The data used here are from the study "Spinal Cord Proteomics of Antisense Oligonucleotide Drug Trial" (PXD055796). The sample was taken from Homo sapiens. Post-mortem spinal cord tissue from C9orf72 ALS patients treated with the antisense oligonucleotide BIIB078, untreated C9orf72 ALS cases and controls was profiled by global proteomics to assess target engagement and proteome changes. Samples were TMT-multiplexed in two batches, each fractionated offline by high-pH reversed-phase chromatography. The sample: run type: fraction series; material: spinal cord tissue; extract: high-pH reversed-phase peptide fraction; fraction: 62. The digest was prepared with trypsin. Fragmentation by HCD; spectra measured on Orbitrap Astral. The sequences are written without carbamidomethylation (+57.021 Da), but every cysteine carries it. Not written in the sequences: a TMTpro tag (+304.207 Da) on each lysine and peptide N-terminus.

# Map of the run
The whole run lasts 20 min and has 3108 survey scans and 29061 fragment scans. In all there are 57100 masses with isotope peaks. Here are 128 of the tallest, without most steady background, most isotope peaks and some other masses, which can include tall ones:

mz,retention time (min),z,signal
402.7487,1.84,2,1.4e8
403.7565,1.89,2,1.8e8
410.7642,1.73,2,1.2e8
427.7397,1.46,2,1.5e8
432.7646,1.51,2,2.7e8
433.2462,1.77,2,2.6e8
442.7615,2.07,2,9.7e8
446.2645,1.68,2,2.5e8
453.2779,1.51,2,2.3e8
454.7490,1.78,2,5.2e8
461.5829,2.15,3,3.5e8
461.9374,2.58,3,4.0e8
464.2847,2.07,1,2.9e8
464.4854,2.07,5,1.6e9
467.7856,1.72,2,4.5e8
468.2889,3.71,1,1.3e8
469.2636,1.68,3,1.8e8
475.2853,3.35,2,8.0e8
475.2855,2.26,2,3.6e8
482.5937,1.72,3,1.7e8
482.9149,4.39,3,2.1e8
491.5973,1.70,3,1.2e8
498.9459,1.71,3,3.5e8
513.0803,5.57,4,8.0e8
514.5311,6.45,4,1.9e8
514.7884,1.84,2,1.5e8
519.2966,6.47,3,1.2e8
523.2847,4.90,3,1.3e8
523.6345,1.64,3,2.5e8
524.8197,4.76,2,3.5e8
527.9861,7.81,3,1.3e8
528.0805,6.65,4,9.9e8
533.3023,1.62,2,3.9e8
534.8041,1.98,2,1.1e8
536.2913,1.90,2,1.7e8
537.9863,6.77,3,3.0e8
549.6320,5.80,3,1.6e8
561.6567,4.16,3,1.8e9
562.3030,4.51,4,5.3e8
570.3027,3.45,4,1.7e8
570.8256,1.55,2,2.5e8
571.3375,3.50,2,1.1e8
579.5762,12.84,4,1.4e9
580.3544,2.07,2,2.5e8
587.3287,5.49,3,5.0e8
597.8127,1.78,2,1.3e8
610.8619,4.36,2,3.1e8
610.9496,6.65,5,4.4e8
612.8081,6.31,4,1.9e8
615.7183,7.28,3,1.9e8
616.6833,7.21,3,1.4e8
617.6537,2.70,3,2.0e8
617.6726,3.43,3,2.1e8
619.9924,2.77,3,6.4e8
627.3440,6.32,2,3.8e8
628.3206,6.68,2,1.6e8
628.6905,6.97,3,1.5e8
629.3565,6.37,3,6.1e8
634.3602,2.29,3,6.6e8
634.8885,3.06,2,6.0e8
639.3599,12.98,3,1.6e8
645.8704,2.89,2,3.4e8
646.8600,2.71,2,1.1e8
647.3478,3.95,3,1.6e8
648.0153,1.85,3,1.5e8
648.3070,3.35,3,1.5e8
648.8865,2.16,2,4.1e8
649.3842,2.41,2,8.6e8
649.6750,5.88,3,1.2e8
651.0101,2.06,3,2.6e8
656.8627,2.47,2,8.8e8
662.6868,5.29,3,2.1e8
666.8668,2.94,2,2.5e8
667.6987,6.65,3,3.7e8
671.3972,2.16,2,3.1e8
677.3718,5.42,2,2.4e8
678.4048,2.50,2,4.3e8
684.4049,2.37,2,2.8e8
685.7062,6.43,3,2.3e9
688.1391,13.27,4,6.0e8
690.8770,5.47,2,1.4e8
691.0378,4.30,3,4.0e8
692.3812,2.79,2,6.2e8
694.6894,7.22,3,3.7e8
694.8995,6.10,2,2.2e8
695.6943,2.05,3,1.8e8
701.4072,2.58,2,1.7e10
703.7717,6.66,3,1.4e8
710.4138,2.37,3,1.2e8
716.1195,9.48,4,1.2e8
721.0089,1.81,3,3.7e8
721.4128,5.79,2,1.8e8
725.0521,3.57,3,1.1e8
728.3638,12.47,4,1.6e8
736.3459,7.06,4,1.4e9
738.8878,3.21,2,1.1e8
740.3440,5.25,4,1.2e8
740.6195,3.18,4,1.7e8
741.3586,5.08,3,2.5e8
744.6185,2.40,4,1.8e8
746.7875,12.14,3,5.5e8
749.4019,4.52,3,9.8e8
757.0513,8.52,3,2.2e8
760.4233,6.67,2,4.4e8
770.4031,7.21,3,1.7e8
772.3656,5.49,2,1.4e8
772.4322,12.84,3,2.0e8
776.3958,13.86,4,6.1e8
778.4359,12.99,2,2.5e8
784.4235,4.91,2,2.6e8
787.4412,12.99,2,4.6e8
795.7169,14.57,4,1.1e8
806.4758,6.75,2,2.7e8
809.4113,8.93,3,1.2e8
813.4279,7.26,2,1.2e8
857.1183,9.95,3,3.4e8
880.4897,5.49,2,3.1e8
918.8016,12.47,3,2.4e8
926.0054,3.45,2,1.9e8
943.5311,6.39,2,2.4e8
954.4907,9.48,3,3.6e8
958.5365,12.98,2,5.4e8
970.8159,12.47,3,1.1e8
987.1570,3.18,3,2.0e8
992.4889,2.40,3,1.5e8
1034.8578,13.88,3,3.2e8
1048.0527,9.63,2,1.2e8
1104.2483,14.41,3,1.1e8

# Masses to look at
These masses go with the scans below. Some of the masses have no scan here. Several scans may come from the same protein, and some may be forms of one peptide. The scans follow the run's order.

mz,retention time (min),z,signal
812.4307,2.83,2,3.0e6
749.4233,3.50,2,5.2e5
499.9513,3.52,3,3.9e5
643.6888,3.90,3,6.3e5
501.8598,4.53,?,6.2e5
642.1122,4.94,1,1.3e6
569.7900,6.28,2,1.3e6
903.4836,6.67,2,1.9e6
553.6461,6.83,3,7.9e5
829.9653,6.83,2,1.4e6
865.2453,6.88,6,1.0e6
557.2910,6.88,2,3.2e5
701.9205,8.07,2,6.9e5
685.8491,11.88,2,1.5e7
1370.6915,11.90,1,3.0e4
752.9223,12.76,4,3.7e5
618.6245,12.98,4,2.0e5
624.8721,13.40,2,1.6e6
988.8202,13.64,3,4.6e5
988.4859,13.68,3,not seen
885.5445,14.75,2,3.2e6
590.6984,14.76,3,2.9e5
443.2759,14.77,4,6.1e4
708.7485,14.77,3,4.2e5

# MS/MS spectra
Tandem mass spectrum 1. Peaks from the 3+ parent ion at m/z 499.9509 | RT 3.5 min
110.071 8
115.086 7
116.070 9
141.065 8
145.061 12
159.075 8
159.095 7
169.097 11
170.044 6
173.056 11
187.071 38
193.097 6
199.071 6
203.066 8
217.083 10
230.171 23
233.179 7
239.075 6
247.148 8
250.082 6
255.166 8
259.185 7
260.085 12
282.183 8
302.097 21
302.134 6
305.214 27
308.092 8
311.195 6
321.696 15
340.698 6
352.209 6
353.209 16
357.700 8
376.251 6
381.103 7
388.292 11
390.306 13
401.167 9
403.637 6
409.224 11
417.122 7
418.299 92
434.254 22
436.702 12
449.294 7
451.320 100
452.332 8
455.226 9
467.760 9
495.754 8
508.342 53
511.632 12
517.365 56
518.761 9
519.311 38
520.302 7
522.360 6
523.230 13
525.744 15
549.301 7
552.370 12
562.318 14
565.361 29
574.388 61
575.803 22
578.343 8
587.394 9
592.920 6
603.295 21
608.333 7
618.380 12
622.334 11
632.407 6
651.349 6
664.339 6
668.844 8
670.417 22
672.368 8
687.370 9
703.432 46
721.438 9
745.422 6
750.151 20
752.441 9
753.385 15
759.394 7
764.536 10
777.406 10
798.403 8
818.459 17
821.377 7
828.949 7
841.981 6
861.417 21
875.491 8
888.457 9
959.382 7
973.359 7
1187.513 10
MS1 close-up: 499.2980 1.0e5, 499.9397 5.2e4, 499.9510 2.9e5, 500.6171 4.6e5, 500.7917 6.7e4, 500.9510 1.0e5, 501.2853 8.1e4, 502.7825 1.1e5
Ranking: {"IVGEDDGGK": "99%"}
Protein: Protein FAM221A (FAM221A, A4D161)
Interpreted peaks: 302.097 [GED internal], 305.214 [whole tag], 340.698 [y(4)++], 390.306 [a(1)], 401.167 [VGED internal], 418.299 [b(1)], 451.320 [y(1)], 508.342 [y(2)], 517.365 [b(2)], 565.361 [y(3)], 574.388 [b(3)], 703.432 [b(4)], 777.406 [y(5)-H2O], 818.459 [b(5)]

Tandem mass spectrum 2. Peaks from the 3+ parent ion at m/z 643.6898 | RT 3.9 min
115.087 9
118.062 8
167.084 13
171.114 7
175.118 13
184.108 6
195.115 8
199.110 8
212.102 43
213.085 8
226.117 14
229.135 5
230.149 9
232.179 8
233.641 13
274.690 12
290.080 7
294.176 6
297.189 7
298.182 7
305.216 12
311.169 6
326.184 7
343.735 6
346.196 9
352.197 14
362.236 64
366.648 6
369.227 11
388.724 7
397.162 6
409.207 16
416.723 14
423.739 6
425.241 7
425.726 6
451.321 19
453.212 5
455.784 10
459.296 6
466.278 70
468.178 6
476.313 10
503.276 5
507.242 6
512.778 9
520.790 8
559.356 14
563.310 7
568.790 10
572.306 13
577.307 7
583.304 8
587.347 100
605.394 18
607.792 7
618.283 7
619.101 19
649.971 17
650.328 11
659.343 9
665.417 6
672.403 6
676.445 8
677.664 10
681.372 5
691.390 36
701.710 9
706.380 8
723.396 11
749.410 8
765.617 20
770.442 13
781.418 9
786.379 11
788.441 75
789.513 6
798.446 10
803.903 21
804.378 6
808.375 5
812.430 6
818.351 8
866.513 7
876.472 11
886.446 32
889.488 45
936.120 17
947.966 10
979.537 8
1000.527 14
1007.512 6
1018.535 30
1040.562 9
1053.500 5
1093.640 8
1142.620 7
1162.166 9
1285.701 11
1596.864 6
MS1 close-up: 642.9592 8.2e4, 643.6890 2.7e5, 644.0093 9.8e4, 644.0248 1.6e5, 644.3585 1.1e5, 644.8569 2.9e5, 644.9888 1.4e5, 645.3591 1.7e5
Ranking: {"GPQPNLETPPQPPPR": "99%"}
Protein: Synaptojanin-1 (SYNJ1, O43426)
Interpreted peaks: 175.118 [y(1)], 184.108 [PN-CO internal], 195.115 [PP internal], 212.102 [PN internal], 226.117 [PQ internal], 233.641 [y(4)++], 305.216 [whole tag], 346.196 [y(6)++], 352.197 [y(3)-NH3], 362.236 [b(1)], 369.227 [y(3)], 459.296 [b(2)], 466.278 [y(4)], 559.356 [a(3)], 577.307 [y(5)-NH3], 587.347 [b(3)], 691.390 [y(6)], 781.418 [b(5)-NH3], 788.441 [y(7)], 798.446 [b(5)], 889.488 [y(8)], 1000.527 [y(9)-H2O], 1018.535 [y(9)], 1040.562 [b(7)]

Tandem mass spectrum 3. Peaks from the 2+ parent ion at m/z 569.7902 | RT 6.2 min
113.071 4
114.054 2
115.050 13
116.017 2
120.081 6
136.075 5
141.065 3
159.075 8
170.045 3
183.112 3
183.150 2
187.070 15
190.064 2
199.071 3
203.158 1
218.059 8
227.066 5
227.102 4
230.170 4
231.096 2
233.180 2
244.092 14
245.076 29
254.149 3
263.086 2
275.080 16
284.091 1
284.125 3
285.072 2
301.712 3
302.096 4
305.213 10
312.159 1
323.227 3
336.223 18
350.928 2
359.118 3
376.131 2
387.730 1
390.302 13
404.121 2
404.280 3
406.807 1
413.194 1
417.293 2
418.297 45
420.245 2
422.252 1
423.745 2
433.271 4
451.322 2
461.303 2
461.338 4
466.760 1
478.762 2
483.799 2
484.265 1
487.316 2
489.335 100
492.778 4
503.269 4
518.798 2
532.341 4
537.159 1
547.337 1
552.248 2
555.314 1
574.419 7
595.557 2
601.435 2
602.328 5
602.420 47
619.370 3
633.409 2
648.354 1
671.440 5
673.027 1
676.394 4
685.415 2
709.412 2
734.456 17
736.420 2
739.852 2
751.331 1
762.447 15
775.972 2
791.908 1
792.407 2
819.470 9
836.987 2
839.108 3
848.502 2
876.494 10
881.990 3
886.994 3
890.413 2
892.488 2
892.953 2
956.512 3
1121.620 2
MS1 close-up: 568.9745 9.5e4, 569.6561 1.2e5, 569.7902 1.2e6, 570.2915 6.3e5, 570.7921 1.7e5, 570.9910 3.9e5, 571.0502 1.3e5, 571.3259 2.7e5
Ranking: {"LALCGGED": "95%"}
Protein: Annexin A6 (ANXA6, P08133)
Interpreted peaks: 115.050 [GG internal], 159.075 [GE-CO internal], 187.070 [GE internal], 190.064 [CG-CO internal], 218.059 [CG internal], 244.092 [GGE internal], 245.076 [y(2)-H2O], 263.086 [y(2)], 275.080 [CGG internal], 302.096 [y(3)-H2O], 305.213 [whole tag], 359.118 [y(4)-H2O], 390.302 [a(1)], 404.121 [CGGE internal], 418.297 [b(1)], 461.338 [a(2)], 489.335 [b(2)], 537.159 [y(5)], 574.419 [a(3)], 602.420 [b(3)], 734.456 [a(4)], 762.447 [b(4)], 819.470 [b(5)], 876.494 [b(6)]

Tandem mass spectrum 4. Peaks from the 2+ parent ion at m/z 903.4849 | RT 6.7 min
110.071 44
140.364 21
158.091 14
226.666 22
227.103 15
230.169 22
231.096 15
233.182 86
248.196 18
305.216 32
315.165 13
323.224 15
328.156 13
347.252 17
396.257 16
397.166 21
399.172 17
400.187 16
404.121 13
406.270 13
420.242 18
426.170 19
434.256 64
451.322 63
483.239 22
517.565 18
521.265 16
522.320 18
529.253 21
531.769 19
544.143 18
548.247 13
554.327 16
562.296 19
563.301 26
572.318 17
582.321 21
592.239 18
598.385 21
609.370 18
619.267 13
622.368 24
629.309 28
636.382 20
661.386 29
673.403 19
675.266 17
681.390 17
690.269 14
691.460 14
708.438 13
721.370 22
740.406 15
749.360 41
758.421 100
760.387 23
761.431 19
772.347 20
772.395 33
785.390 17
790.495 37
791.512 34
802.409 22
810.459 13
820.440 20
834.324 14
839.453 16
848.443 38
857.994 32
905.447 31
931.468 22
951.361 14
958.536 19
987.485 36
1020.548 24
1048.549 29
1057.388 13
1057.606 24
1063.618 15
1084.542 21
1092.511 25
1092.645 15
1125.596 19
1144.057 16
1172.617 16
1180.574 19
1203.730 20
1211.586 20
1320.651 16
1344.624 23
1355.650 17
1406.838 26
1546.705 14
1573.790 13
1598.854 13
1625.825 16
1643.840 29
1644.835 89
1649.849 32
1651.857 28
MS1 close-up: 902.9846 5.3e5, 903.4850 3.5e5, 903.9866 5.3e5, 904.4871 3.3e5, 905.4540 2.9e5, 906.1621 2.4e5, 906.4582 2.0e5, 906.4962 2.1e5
Ranking: {"EEGEVTVCFK": "99%"}
Protein: Dynactin subunit 4 (DCTN4, Q9UJW0)
Interpreted peaks: 305.216 [whole tag], 434.256 [b(1)], 451.322 [y(1)], 563.301 [b(2)], 598.385 [y(2)], 721.370 [a(4)], 740.406 [y(3)-H2O], 749.360 [b(4)], 758.421 [y(3)], 931.468 [b(6)-H2O], 958.536 [y(5)], 1020.548 [a(7)], 1048.549 [b(7)], 1057.606 [y(6)], 1355.650 [b(9)]

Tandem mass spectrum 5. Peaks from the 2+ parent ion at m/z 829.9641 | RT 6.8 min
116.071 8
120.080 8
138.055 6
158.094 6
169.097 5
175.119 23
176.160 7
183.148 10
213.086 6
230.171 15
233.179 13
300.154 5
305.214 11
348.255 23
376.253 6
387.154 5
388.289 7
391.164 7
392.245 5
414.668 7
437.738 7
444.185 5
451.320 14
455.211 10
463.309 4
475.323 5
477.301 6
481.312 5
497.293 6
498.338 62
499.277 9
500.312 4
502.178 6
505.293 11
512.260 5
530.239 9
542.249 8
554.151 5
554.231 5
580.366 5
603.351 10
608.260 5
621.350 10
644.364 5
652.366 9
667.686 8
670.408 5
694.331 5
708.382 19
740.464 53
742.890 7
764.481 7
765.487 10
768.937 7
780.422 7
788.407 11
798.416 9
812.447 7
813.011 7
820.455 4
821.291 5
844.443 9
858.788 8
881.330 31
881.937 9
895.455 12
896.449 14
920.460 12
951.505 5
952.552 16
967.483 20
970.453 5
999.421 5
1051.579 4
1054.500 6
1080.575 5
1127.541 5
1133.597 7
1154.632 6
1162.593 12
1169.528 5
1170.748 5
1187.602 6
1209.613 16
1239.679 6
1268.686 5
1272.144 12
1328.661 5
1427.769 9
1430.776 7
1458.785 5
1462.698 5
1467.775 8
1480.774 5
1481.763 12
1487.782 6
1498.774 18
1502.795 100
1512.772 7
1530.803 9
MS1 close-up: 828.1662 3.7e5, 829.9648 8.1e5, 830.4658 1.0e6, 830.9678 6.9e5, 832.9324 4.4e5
Ranking: {"AEFQDALEK": "90%"}
Protein: Complement C4-A (C4A, P0C0L4) (or a close relative)
Interpreted peaks: 120.080 [imm. F], 305.214 [whole tag], 348.255 [a(1)], 376.253 [b(1)], 451.320 [y(1)], 477.301 [a(2)], 505.293 [b(2)], 580.366 [y(2)], 652.366 [b(3)], 764.481 [y(4)], 780.422 [b(4)], 895.455 [b(5)], 1154.632 [y(7)]

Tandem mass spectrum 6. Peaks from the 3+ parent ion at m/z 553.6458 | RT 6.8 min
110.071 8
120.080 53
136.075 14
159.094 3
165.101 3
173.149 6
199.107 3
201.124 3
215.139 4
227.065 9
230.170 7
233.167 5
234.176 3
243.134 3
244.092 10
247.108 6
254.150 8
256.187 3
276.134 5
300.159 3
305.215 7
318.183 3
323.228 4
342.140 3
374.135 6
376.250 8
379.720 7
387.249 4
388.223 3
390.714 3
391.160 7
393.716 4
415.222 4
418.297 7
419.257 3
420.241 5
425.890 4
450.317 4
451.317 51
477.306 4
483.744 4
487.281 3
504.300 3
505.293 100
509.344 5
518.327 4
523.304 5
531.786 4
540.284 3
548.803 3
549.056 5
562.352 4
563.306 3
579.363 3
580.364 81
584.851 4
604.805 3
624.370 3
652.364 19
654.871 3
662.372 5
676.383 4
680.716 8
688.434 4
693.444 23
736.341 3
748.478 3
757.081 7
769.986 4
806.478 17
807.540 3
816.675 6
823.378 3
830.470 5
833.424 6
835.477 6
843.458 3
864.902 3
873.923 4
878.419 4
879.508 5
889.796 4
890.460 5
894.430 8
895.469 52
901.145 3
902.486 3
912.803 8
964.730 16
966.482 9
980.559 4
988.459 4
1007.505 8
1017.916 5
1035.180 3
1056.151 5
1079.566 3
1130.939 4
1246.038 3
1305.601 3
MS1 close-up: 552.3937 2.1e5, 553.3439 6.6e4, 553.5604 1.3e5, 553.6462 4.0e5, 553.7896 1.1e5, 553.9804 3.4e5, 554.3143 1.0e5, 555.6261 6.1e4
Same neutral mass as scan 5, in a different charge state and at about the same time. Recurring here: that scan's b(1), b(2), b(3), y(1) and y(2).
Ranking: {"AEFQDALEK": "99%"}
Protein: Complement C4-A (C4A, P0C0L4) (or a close relative)
Interpreted peaks: 120.080 [imm. F], 215.139 [LE-CO internal], 243.134 [LE internal], 244.092 [QD internal], 276.134 [FQ internal], 305.215 [whole tag], 376.250 [b(1)], 391.160 [FQD internal], 451.317 [y(1)], 487.281 [b(2)-H2O], 505.293 [b(2)], 562.352 [y(2)-H2O], 580.364 [y(2)], 624.370 [a(3)], 652.364 [b(3)], 693.444 [y(3)], 878.419 [b(5)-NH3], 879.508 [y(5)], 966.482 [b(6)], 1079.566 [b(7)]

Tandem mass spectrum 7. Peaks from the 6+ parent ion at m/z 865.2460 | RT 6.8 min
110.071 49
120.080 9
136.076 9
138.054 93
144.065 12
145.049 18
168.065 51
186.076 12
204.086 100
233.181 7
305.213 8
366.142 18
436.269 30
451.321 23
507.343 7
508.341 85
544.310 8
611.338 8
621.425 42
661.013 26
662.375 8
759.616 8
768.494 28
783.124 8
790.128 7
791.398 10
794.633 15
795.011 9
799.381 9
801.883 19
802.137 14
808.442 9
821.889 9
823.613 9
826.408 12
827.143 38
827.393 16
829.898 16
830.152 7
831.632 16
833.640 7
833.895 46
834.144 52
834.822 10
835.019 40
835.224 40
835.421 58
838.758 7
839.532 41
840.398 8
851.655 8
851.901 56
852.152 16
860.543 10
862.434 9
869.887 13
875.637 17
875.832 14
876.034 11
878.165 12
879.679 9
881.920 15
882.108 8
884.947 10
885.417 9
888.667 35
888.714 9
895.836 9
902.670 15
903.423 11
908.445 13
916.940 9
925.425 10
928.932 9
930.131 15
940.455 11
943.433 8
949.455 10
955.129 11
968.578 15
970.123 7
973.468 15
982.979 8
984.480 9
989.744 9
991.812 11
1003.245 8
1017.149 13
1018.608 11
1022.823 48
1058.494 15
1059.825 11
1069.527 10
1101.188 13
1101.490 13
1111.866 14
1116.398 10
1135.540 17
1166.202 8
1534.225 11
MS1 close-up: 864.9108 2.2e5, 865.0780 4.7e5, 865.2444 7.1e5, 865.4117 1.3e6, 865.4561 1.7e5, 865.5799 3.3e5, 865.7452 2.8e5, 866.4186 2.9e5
Ranking: {"VVRPDSELGERPPEDN[Glycan:HexNAc2Hex5]QSFQYDHEAFLGK isolated at M+2": "90%"}
Protein: Reticulocalbin-1 (RCN1, Q15293)
Interpreted peaks: 110.071 [imm. H], 120.080 [imm. F], 136.076 [imm. Y], 138.054 [HexNAc fragment oxonium], 144.065 [HexNAc fragment oxonium], 168.065 [HexNAc-2H2O oxonium], 186.076 [HexNAc-H2O oxonium], 204.086 [HexNAc oxonium], 305.213 [whole tag], 366.142 [HexHexNAc oxonium], 436.269 [b(5)++], 451.321 [y(1)], 508.341 [y(2)], 544.310 [b(7)++], 621.425 [y(3)], 661.013 [b(15)+++], 768.494 [y(4)], 835.019 [Y1^5], 835.224 [Y1^5 isotope], 835.421 [Y1^5 2nd isotope], 839.532 [y(5)], 862.434 [b(20)+++], 875.637 [Y2^5], 875.832 [Y2^5 isotope], 876.034 [Y2^5 2nd isotope], 940.455 [Y4^5], 955.129 [b(22)+++], 968.578 [y(6)]

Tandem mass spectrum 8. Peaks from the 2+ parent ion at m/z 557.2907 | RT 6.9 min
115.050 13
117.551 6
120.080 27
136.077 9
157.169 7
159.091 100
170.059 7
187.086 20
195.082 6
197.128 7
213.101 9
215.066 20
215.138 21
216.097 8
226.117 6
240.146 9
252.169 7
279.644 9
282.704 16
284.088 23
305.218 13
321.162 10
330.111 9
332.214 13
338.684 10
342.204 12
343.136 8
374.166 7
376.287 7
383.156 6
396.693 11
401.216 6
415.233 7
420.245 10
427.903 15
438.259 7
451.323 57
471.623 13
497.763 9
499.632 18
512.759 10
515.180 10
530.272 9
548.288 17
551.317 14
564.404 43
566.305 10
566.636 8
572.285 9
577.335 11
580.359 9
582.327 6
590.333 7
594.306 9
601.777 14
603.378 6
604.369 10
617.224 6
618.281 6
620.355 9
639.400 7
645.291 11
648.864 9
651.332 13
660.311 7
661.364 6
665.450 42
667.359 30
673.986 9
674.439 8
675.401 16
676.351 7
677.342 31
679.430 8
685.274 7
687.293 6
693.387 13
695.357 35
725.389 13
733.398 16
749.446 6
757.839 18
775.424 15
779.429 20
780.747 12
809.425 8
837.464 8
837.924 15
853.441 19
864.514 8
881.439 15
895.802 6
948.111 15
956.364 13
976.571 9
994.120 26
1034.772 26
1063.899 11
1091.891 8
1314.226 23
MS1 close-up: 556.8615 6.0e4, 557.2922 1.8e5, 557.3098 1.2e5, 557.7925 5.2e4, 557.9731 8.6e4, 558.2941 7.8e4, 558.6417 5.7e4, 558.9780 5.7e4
Ranking: not identified

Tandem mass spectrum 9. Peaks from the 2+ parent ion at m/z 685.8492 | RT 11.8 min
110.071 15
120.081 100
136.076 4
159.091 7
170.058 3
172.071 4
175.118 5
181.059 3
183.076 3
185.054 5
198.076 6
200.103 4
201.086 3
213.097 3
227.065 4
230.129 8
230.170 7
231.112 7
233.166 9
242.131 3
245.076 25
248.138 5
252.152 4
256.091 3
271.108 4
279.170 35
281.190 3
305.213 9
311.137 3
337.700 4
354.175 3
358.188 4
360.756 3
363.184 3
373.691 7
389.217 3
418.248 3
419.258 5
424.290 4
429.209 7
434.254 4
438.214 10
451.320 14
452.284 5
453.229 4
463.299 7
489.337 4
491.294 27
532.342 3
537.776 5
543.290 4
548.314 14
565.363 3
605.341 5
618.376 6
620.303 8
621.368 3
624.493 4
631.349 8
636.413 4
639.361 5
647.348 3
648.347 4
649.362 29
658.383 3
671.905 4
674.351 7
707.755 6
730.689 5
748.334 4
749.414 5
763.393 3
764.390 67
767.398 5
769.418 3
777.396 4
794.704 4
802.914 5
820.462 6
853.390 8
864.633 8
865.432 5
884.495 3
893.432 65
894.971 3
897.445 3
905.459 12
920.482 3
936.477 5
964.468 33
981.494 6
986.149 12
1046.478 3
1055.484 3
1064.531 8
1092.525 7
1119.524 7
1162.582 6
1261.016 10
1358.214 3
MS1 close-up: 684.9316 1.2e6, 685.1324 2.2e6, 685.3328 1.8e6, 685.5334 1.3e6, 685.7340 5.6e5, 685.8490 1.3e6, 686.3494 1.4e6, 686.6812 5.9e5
Ranking: {"WGTDEAQFI": "99%"}
Protein: Annexin A6 (ANXA6, P08133)
Interpreted peaks: 120.081 [imm. F], 159.091 [imm. W], 183.076 [EA-H2O internal], 200.103 [AQ internal], 201.086 [EA internal], 227.065 [DE-H2O internal], 245.076 [DE internal], 279.170 [y(2)], 305.213 [whole tag], 389.217 [y(3)-H2O], 463.299 [a(1)], 491.294 [b(1)], 548.314 [b(2)], 621.368 [a(3)], 631.349 [b(3)-H2O], 649.362 [b(3)], 764.390 [b(4)], 865.432 [a(5)], 893.432 [b(5)], 936.477 [a(6)], 964.468 [b(6)], 1064.531 [a(7)], 1092.525 [b(7)]

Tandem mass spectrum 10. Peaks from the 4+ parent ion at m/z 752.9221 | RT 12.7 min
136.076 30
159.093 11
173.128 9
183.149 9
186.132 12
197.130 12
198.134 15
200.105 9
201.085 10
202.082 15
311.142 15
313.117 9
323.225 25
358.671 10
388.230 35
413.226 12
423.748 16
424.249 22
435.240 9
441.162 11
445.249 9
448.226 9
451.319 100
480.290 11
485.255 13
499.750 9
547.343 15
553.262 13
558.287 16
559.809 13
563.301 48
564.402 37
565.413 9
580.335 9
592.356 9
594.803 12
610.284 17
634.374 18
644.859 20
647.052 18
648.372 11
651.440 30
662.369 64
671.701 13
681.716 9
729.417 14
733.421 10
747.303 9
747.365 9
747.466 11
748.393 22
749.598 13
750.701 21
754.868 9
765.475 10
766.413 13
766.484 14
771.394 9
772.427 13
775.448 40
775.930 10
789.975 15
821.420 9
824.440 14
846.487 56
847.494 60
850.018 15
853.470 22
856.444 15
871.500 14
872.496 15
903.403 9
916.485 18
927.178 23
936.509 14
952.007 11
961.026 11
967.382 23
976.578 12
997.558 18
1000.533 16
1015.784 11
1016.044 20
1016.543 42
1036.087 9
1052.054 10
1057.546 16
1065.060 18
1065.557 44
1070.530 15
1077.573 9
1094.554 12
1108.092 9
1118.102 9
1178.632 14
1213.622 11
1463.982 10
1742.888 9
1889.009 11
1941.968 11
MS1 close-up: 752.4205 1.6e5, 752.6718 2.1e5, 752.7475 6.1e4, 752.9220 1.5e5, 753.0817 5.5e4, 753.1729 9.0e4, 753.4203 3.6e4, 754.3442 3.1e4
Ranking: {"EEVLALQAEVAQREEELNSLK isolated at M+2": "99%"}
Protein: Adenylyltransferase and sulfurtransferase MOCS3 (MOCS3, O95396)
Interpreted peaks: 451.319 [y(1)], 563.301 [b(2)], 564.402 [y(2)], 634.374 [a(3)], 651.440 [y(3)], 662.369 [b(3)], 747.466 [y(4)-H2O], 765.475 [y(4)], 766.413 [y(10)-H2O++], 766.484 [y(4) isotope], 775.448 [b(4)], 846.487 [b(5)], 847.494 [b(5) isotope], 871.500 [b(13)++], 916.485 [y(13)-NH3++], 952.007 [y(14)-NH3++], 1000.533 [b(15)++], 1016.044 [y(15)-NH3++], 1016.543 [y(15)-NH3++ isotope], 1065.060 [b(16)++], 1065.557 [b(16)++ isotope], 1108.092 [y(17)-NH3++], 1178.632 [b(18)++], 1213.622 [b(19)-NH3++]

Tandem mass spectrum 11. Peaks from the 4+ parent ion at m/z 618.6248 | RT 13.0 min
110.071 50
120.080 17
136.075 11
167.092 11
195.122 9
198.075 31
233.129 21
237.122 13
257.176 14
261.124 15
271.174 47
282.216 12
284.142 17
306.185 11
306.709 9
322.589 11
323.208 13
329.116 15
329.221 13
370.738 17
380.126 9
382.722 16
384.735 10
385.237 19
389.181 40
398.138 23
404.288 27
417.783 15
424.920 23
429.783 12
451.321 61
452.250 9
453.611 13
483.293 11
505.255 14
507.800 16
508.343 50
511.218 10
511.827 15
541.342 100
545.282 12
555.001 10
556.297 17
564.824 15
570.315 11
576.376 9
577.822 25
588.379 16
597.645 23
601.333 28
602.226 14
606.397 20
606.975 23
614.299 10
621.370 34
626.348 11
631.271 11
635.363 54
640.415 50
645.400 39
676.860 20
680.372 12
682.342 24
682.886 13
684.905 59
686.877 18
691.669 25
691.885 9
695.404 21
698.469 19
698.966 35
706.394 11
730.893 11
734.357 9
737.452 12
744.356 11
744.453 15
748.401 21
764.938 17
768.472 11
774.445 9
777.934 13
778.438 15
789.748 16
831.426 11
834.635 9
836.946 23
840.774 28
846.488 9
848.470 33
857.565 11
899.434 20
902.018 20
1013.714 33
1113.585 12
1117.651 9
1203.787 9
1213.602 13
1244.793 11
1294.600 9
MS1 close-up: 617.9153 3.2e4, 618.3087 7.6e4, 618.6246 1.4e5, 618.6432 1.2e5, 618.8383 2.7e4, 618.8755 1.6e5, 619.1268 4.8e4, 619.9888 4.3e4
Ranking: {"VHVQPYQIVFVLVGHK": "99%"}
Protein: Ras-related protein Rab-39B (RAB39B, Q96DA2)
Interpreted peaks: 110.071 [imm. H], 120.080 [imm. F], 136.075 [imm. Y], 271.174 [b(2)++], 323.208 [y(3)++], 384.735 [b(4)++], 389.181 [QPY internal], 404.288 [b(1)], 451.321 [y(1)], 541.342 [b(2)], 570.315 [b(7)-NH3++], 588.379 [y(2)], 601.333 [PYQIV internal], 635.363 [b(8)++], 640.415 [b(3)], 645.400 [y(3)], 684.905 [b(9)++], 748.401 [PYQIVF internal], 768.472 [b(4)], 857.565 [y(5)]

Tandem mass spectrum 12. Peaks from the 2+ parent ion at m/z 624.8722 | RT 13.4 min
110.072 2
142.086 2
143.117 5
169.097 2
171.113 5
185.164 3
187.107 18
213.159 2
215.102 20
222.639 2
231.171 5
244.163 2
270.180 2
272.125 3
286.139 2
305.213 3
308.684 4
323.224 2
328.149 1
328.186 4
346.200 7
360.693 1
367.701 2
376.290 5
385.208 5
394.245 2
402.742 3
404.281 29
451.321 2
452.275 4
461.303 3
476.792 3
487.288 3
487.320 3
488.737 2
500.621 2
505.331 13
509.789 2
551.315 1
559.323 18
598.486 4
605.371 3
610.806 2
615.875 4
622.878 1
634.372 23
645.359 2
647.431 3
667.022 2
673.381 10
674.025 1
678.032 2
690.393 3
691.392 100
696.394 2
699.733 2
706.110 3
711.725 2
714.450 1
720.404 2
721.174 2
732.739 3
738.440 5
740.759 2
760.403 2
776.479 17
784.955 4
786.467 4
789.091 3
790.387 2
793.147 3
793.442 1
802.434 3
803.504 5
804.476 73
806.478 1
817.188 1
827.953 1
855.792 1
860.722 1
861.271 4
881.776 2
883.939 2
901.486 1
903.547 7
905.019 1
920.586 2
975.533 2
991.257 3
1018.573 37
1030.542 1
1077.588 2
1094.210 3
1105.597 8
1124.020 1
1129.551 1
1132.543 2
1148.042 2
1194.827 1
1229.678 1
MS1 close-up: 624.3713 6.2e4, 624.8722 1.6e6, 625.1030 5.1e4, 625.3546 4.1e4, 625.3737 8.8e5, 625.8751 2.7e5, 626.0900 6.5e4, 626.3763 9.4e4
Ranking: {"VTEGLVDVI": "99%"}
Protein: Heterogeneous nuclear ribonucleoprotein R (HNRNPR, O43390)
Interpreted peaks: 143.117 [GL-CO internal], 171.113 [GL internal], 187.107 [VD-CO internal], 213.159 [y(2)-H2O], 215.102 [VD internal], 231.171 [y(2)], 270.180 [GLV internal], 305.213 [whole tag], 328.186 [y(3)-H2O], 346.200 [y(3)], 376.290 [a(1)], 385.208 [GLVD internal], 404.281 [b(1)], 487.320 [b(2)-H2O], 505.331 [b(2)], 634.372 [b(3)], 673.381 [b(4)-H2O], 691.392 [b(4)], 776.479 [a(5)], 786.467 [b(5)-H2O], 804.476 [b(5)], 903.547 [b(6)], 1018.573 [b(7)]

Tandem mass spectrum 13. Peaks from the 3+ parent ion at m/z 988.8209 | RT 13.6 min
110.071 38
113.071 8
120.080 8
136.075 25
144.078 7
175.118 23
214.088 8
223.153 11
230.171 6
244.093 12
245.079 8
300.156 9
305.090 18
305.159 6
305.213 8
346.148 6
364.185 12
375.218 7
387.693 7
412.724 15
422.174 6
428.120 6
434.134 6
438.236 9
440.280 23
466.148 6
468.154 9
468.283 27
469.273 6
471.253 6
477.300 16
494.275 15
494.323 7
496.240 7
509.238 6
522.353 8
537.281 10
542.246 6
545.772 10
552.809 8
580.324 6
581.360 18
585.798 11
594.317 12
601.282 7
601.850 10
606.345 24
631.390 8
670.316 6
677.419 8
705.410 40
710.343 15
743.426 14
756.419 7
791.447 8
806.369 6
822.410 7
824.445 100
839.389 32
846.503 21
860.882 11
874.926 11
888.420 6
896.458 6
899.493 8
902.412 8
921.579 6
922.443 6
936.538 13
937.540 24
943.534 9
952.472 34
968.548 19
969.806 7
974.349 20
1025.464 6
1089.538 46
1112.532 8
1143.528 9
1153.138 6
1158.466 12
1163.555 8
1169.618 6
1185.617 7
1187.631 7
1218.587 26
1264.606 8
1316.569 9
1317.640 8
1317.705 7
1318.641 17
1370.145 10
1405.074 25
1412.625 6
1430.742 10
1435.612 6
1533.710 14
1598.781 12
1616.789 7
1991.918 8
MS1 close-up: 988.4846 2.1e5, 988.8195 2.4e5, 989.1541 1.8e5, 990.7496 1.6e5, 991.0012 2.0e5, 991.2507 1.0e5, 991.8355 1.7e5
Ranking: {"YIQDIYSCGEIVEHLEESTAFR isolated at M+1": "99%"}
Protein: Cell division cycle protein 23 homolog (CDC23, Q9UJX2)
Interpreted peaks: 110.071 [imm. H], 120.080 [imm. F], 136.075 [imm. Y], 175.118 [y(1)], 244.093 [QD internal], 300.156 [GEI internal], 305.090 [SCG internal], 305.159 [y(2)-NH3], 305.213 [whole tag], 364.185 [IYS internal], 434.134 [SCGE internal], 440.280 [a(1)], 468.154 [YSCG internal], 468.283 [b(1)], 494.275 [y(4)], 509.238 [EHLE internal], 581.360 [b(2)], 601.282 [y(10)-NH3++], 710.343 [y(6)], 824.445 [b(4)], 839.389 [y(7)], 937.540 [b(5)], 952.472 [y(8)], 1089.538 [y(9)], 1169.618 [b(7)-H2O], 1187.631 [b(7)], 1218.587 [y(10)], 1317.640 [y(11)], 1318.641 [y(11) isotope], 1430.742 [y(12)], 1533.710 [b(10)], 1598.781 [y(14)-H2O], 1616.789 [y(14)]

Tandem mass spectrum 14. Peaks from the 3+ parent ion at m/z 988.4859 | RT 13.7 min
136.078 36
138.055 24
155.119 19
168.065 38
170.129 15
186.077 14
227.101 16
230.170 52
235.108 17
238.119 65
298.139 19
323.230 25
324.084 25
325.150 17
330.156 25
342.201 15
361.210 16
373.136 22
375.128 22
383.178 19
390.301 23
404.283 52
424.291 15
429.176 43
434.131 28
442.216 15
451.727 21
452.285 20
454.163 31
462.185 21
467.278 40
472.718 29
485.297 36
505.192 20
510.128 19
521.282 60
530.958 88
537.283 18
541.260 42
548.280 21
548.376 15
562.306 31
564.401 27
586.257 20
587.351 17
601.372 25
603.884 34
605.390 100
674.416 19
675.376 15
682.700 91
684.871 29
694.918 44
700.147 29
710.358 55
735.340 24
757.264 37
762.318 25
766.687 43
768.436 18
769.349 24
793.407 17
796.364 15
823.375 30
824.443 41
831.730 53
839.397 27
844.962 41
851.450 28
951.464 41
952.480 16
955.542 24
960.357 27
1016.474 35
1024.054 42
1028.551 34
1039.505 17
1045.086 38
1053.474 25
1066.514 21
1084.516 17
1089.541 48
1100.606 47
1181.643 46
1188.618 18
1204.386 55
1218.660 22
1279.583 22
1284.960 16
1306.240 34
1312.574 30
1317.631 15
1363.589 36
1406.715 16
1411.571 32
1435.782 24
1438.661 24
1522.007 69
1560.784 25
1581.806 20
Ranking: {"YIQDIYSCGEIVEHLEESTAFR": "90%"}
Protein: Cell division cycle protein 23 homolog (CDC23, Q9UJX2)
Interpreted peaks: 136.078 [imm. Y], 710.358 [y(6)], 824.443 [b(4)], 839.397 [y(7)], 952.480 [y(8)], 1089.541 [y(9)], 1100.606 [b(6)]

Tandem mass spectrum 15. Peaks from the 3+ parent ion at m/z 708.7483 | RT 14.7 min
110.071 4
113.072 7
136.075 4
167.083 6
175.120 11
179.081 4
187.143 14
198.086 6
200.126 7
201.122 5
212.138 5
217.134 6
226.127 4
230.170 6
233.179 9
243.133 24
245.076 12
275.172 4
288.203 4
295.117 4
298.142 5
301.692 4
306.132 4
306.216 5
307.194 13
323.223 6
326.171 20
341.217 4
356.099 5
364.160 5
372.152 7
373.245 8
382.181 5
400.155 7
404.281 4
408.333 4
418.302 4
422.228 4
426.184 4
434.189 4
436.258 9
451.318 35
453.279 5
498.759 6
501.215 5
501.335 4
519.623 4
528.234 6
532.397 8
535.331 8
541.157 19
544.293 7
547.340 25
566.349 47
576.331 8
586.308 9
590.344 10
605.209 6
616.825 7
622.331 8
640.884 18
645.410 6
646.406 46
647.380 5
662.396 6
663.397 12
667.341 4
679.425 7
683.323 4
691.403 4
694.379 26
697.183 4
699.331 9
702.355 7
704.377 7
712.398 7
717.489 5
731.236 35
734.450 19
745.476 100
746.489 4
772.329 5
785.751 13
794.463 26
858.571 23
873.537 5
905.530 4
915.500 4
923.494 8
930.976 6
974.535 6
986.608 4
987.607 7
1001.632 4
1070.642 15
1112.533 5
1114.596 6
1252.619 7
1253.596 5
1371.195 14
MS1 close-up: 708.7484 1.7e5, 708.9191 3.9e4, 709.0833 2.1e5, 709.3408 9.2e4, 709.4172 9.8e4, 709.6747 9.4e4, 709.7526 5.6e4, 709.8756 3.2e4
Ranking: {"EIVVLETLEDIDK": "99%"}
Protein: Reticulocalbin-1 (RCN1, Q15293)
Interpreted peaks: 451.318 [y(1)], 547.340 [b(2)], 566.349 [y(2)], 646.406 [b(3)], 662.396 [y(3)-NH3], 679.425 [y(3)], 745.476 [b(4)], 794.463 [y(4)], 858.571 [b(5)], 923.494 [y(5)], 987.607 [b(6)], 1070.642 [b(7)-H2O]

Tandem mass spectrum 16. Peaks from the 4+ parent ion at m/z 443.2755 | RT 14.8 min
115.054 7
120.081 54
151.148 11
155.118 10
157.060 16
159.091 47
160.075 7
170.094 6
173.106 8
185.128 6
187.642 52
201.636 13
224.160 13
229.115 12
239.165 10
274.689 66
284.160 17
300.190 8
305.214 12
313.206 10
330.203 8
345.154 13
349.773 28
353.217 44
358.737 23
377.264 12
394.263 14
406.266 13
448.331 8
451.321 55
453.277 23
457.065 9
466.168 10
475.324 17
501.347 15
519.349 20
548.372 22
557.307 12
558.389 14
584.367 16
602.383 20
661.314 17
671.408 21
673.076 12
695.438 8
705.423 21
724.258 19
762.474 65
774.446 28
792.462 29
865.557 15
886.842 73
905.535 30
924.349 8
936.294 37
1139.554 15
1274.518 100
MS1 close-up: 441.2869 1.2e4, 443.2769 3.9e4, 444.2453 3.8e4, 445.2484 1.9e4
Ranking: {"TLWSLVAFPK": "99%"}
Protein: Cullin-5 (CUL5, Q93034)
Interpreted peaks: 120.081 [imm. F], 159.091 [imm. W], 274.689 [y(2)++], 300.190 [SLV internal], 305.214 [whole tag], 406.266 [b(1)], 451.321 [y(1)], 519.349 [b(2)], 548.372 [y(2)], 695.438 [y(3)], 705.423 [b(3)], 774.446 [b(4)-H2O], 792.462 [b(4)], 865.557 [y(5)], 905.535 [b(5)]

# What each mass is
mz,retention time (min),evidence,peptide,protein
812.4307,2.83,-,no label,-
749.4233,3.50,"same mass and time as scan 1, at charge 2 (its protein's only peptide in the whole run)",IVGEDDGGK,FAM221A (rests on one peptide)
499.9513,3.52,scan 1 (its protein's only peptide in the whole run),IVGEDDGGK,FAM221A (rests on one peptide)
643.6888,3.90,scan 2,GPQPNLETPPQPPPR,SYNJ1
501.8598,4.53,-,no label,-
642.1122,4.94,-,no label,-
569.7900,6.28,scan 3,LALCGGED,ANXA6
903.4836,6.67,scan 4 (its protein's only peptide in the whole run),EEGEVTVCFK,DCTN4 (rests on one peptide)
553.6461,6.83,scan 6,AEFQDALEK,C4A (or a close relative)
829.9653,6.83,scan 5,AEFQDALEK,C4A (or a close relative)
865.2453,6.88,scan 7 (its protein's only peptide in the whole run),VVRPDSELGERPPEDN[Glycan:HexNAc2Hex5]QSFQYDHEAFLGK isolated at M+2,RCN1 (rests on one peptide)
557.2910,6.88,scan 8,no label,-
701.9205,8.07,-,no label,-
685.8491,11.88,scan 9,WGTDEAQFI,ANXA6
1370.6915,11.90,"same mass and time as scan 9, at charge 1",WGTDEAQFI,ANXA6
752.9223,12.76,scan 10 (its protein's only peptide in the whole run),EEVLALQAEVAQREEELNSLK isolated at M+2,MOCS3 (rests on one peptide)
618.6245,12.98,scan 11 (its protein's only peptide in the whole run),VHVQPYQIVFVLVGHK,RAB39B (rests on one peptide)
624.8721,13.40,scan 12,VTEGLVDVI,HNRNPR
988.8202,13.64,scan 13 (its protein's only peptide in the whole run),YIQDIYSCGEIVEHLEESTAFR isolated at M+1,CDC23 (rests on one peptide)
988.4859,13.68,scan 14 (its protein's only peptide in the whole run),YIQDIYSCGEIVEHLEESTAFR,CDC23 (rests on one peptide)
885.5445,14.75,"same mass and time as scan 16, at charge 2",TLWSLVAFPK,CUL5
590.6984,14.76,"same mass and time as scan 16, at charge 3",TLWSLVAFPK,CUL5
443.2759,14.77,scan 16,TLWSLVAFPK,CUL5
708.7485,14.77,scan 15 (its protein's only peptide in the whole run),EIVVLETLEDIDK,RCN1 (rests on one peptide)

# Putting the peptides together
- Scans 3 and 9: 2 peptides of Annexin A6 (ANXA6, P08133). These scans cover residues 192-200 and 666-673 of its 673 residues.
- Scans 7 and 15: 2 peptides of Reticulocalbin-1 (RCN1, Q15293). These scans cover residues 38-66 and 205-217 of its 331 residues.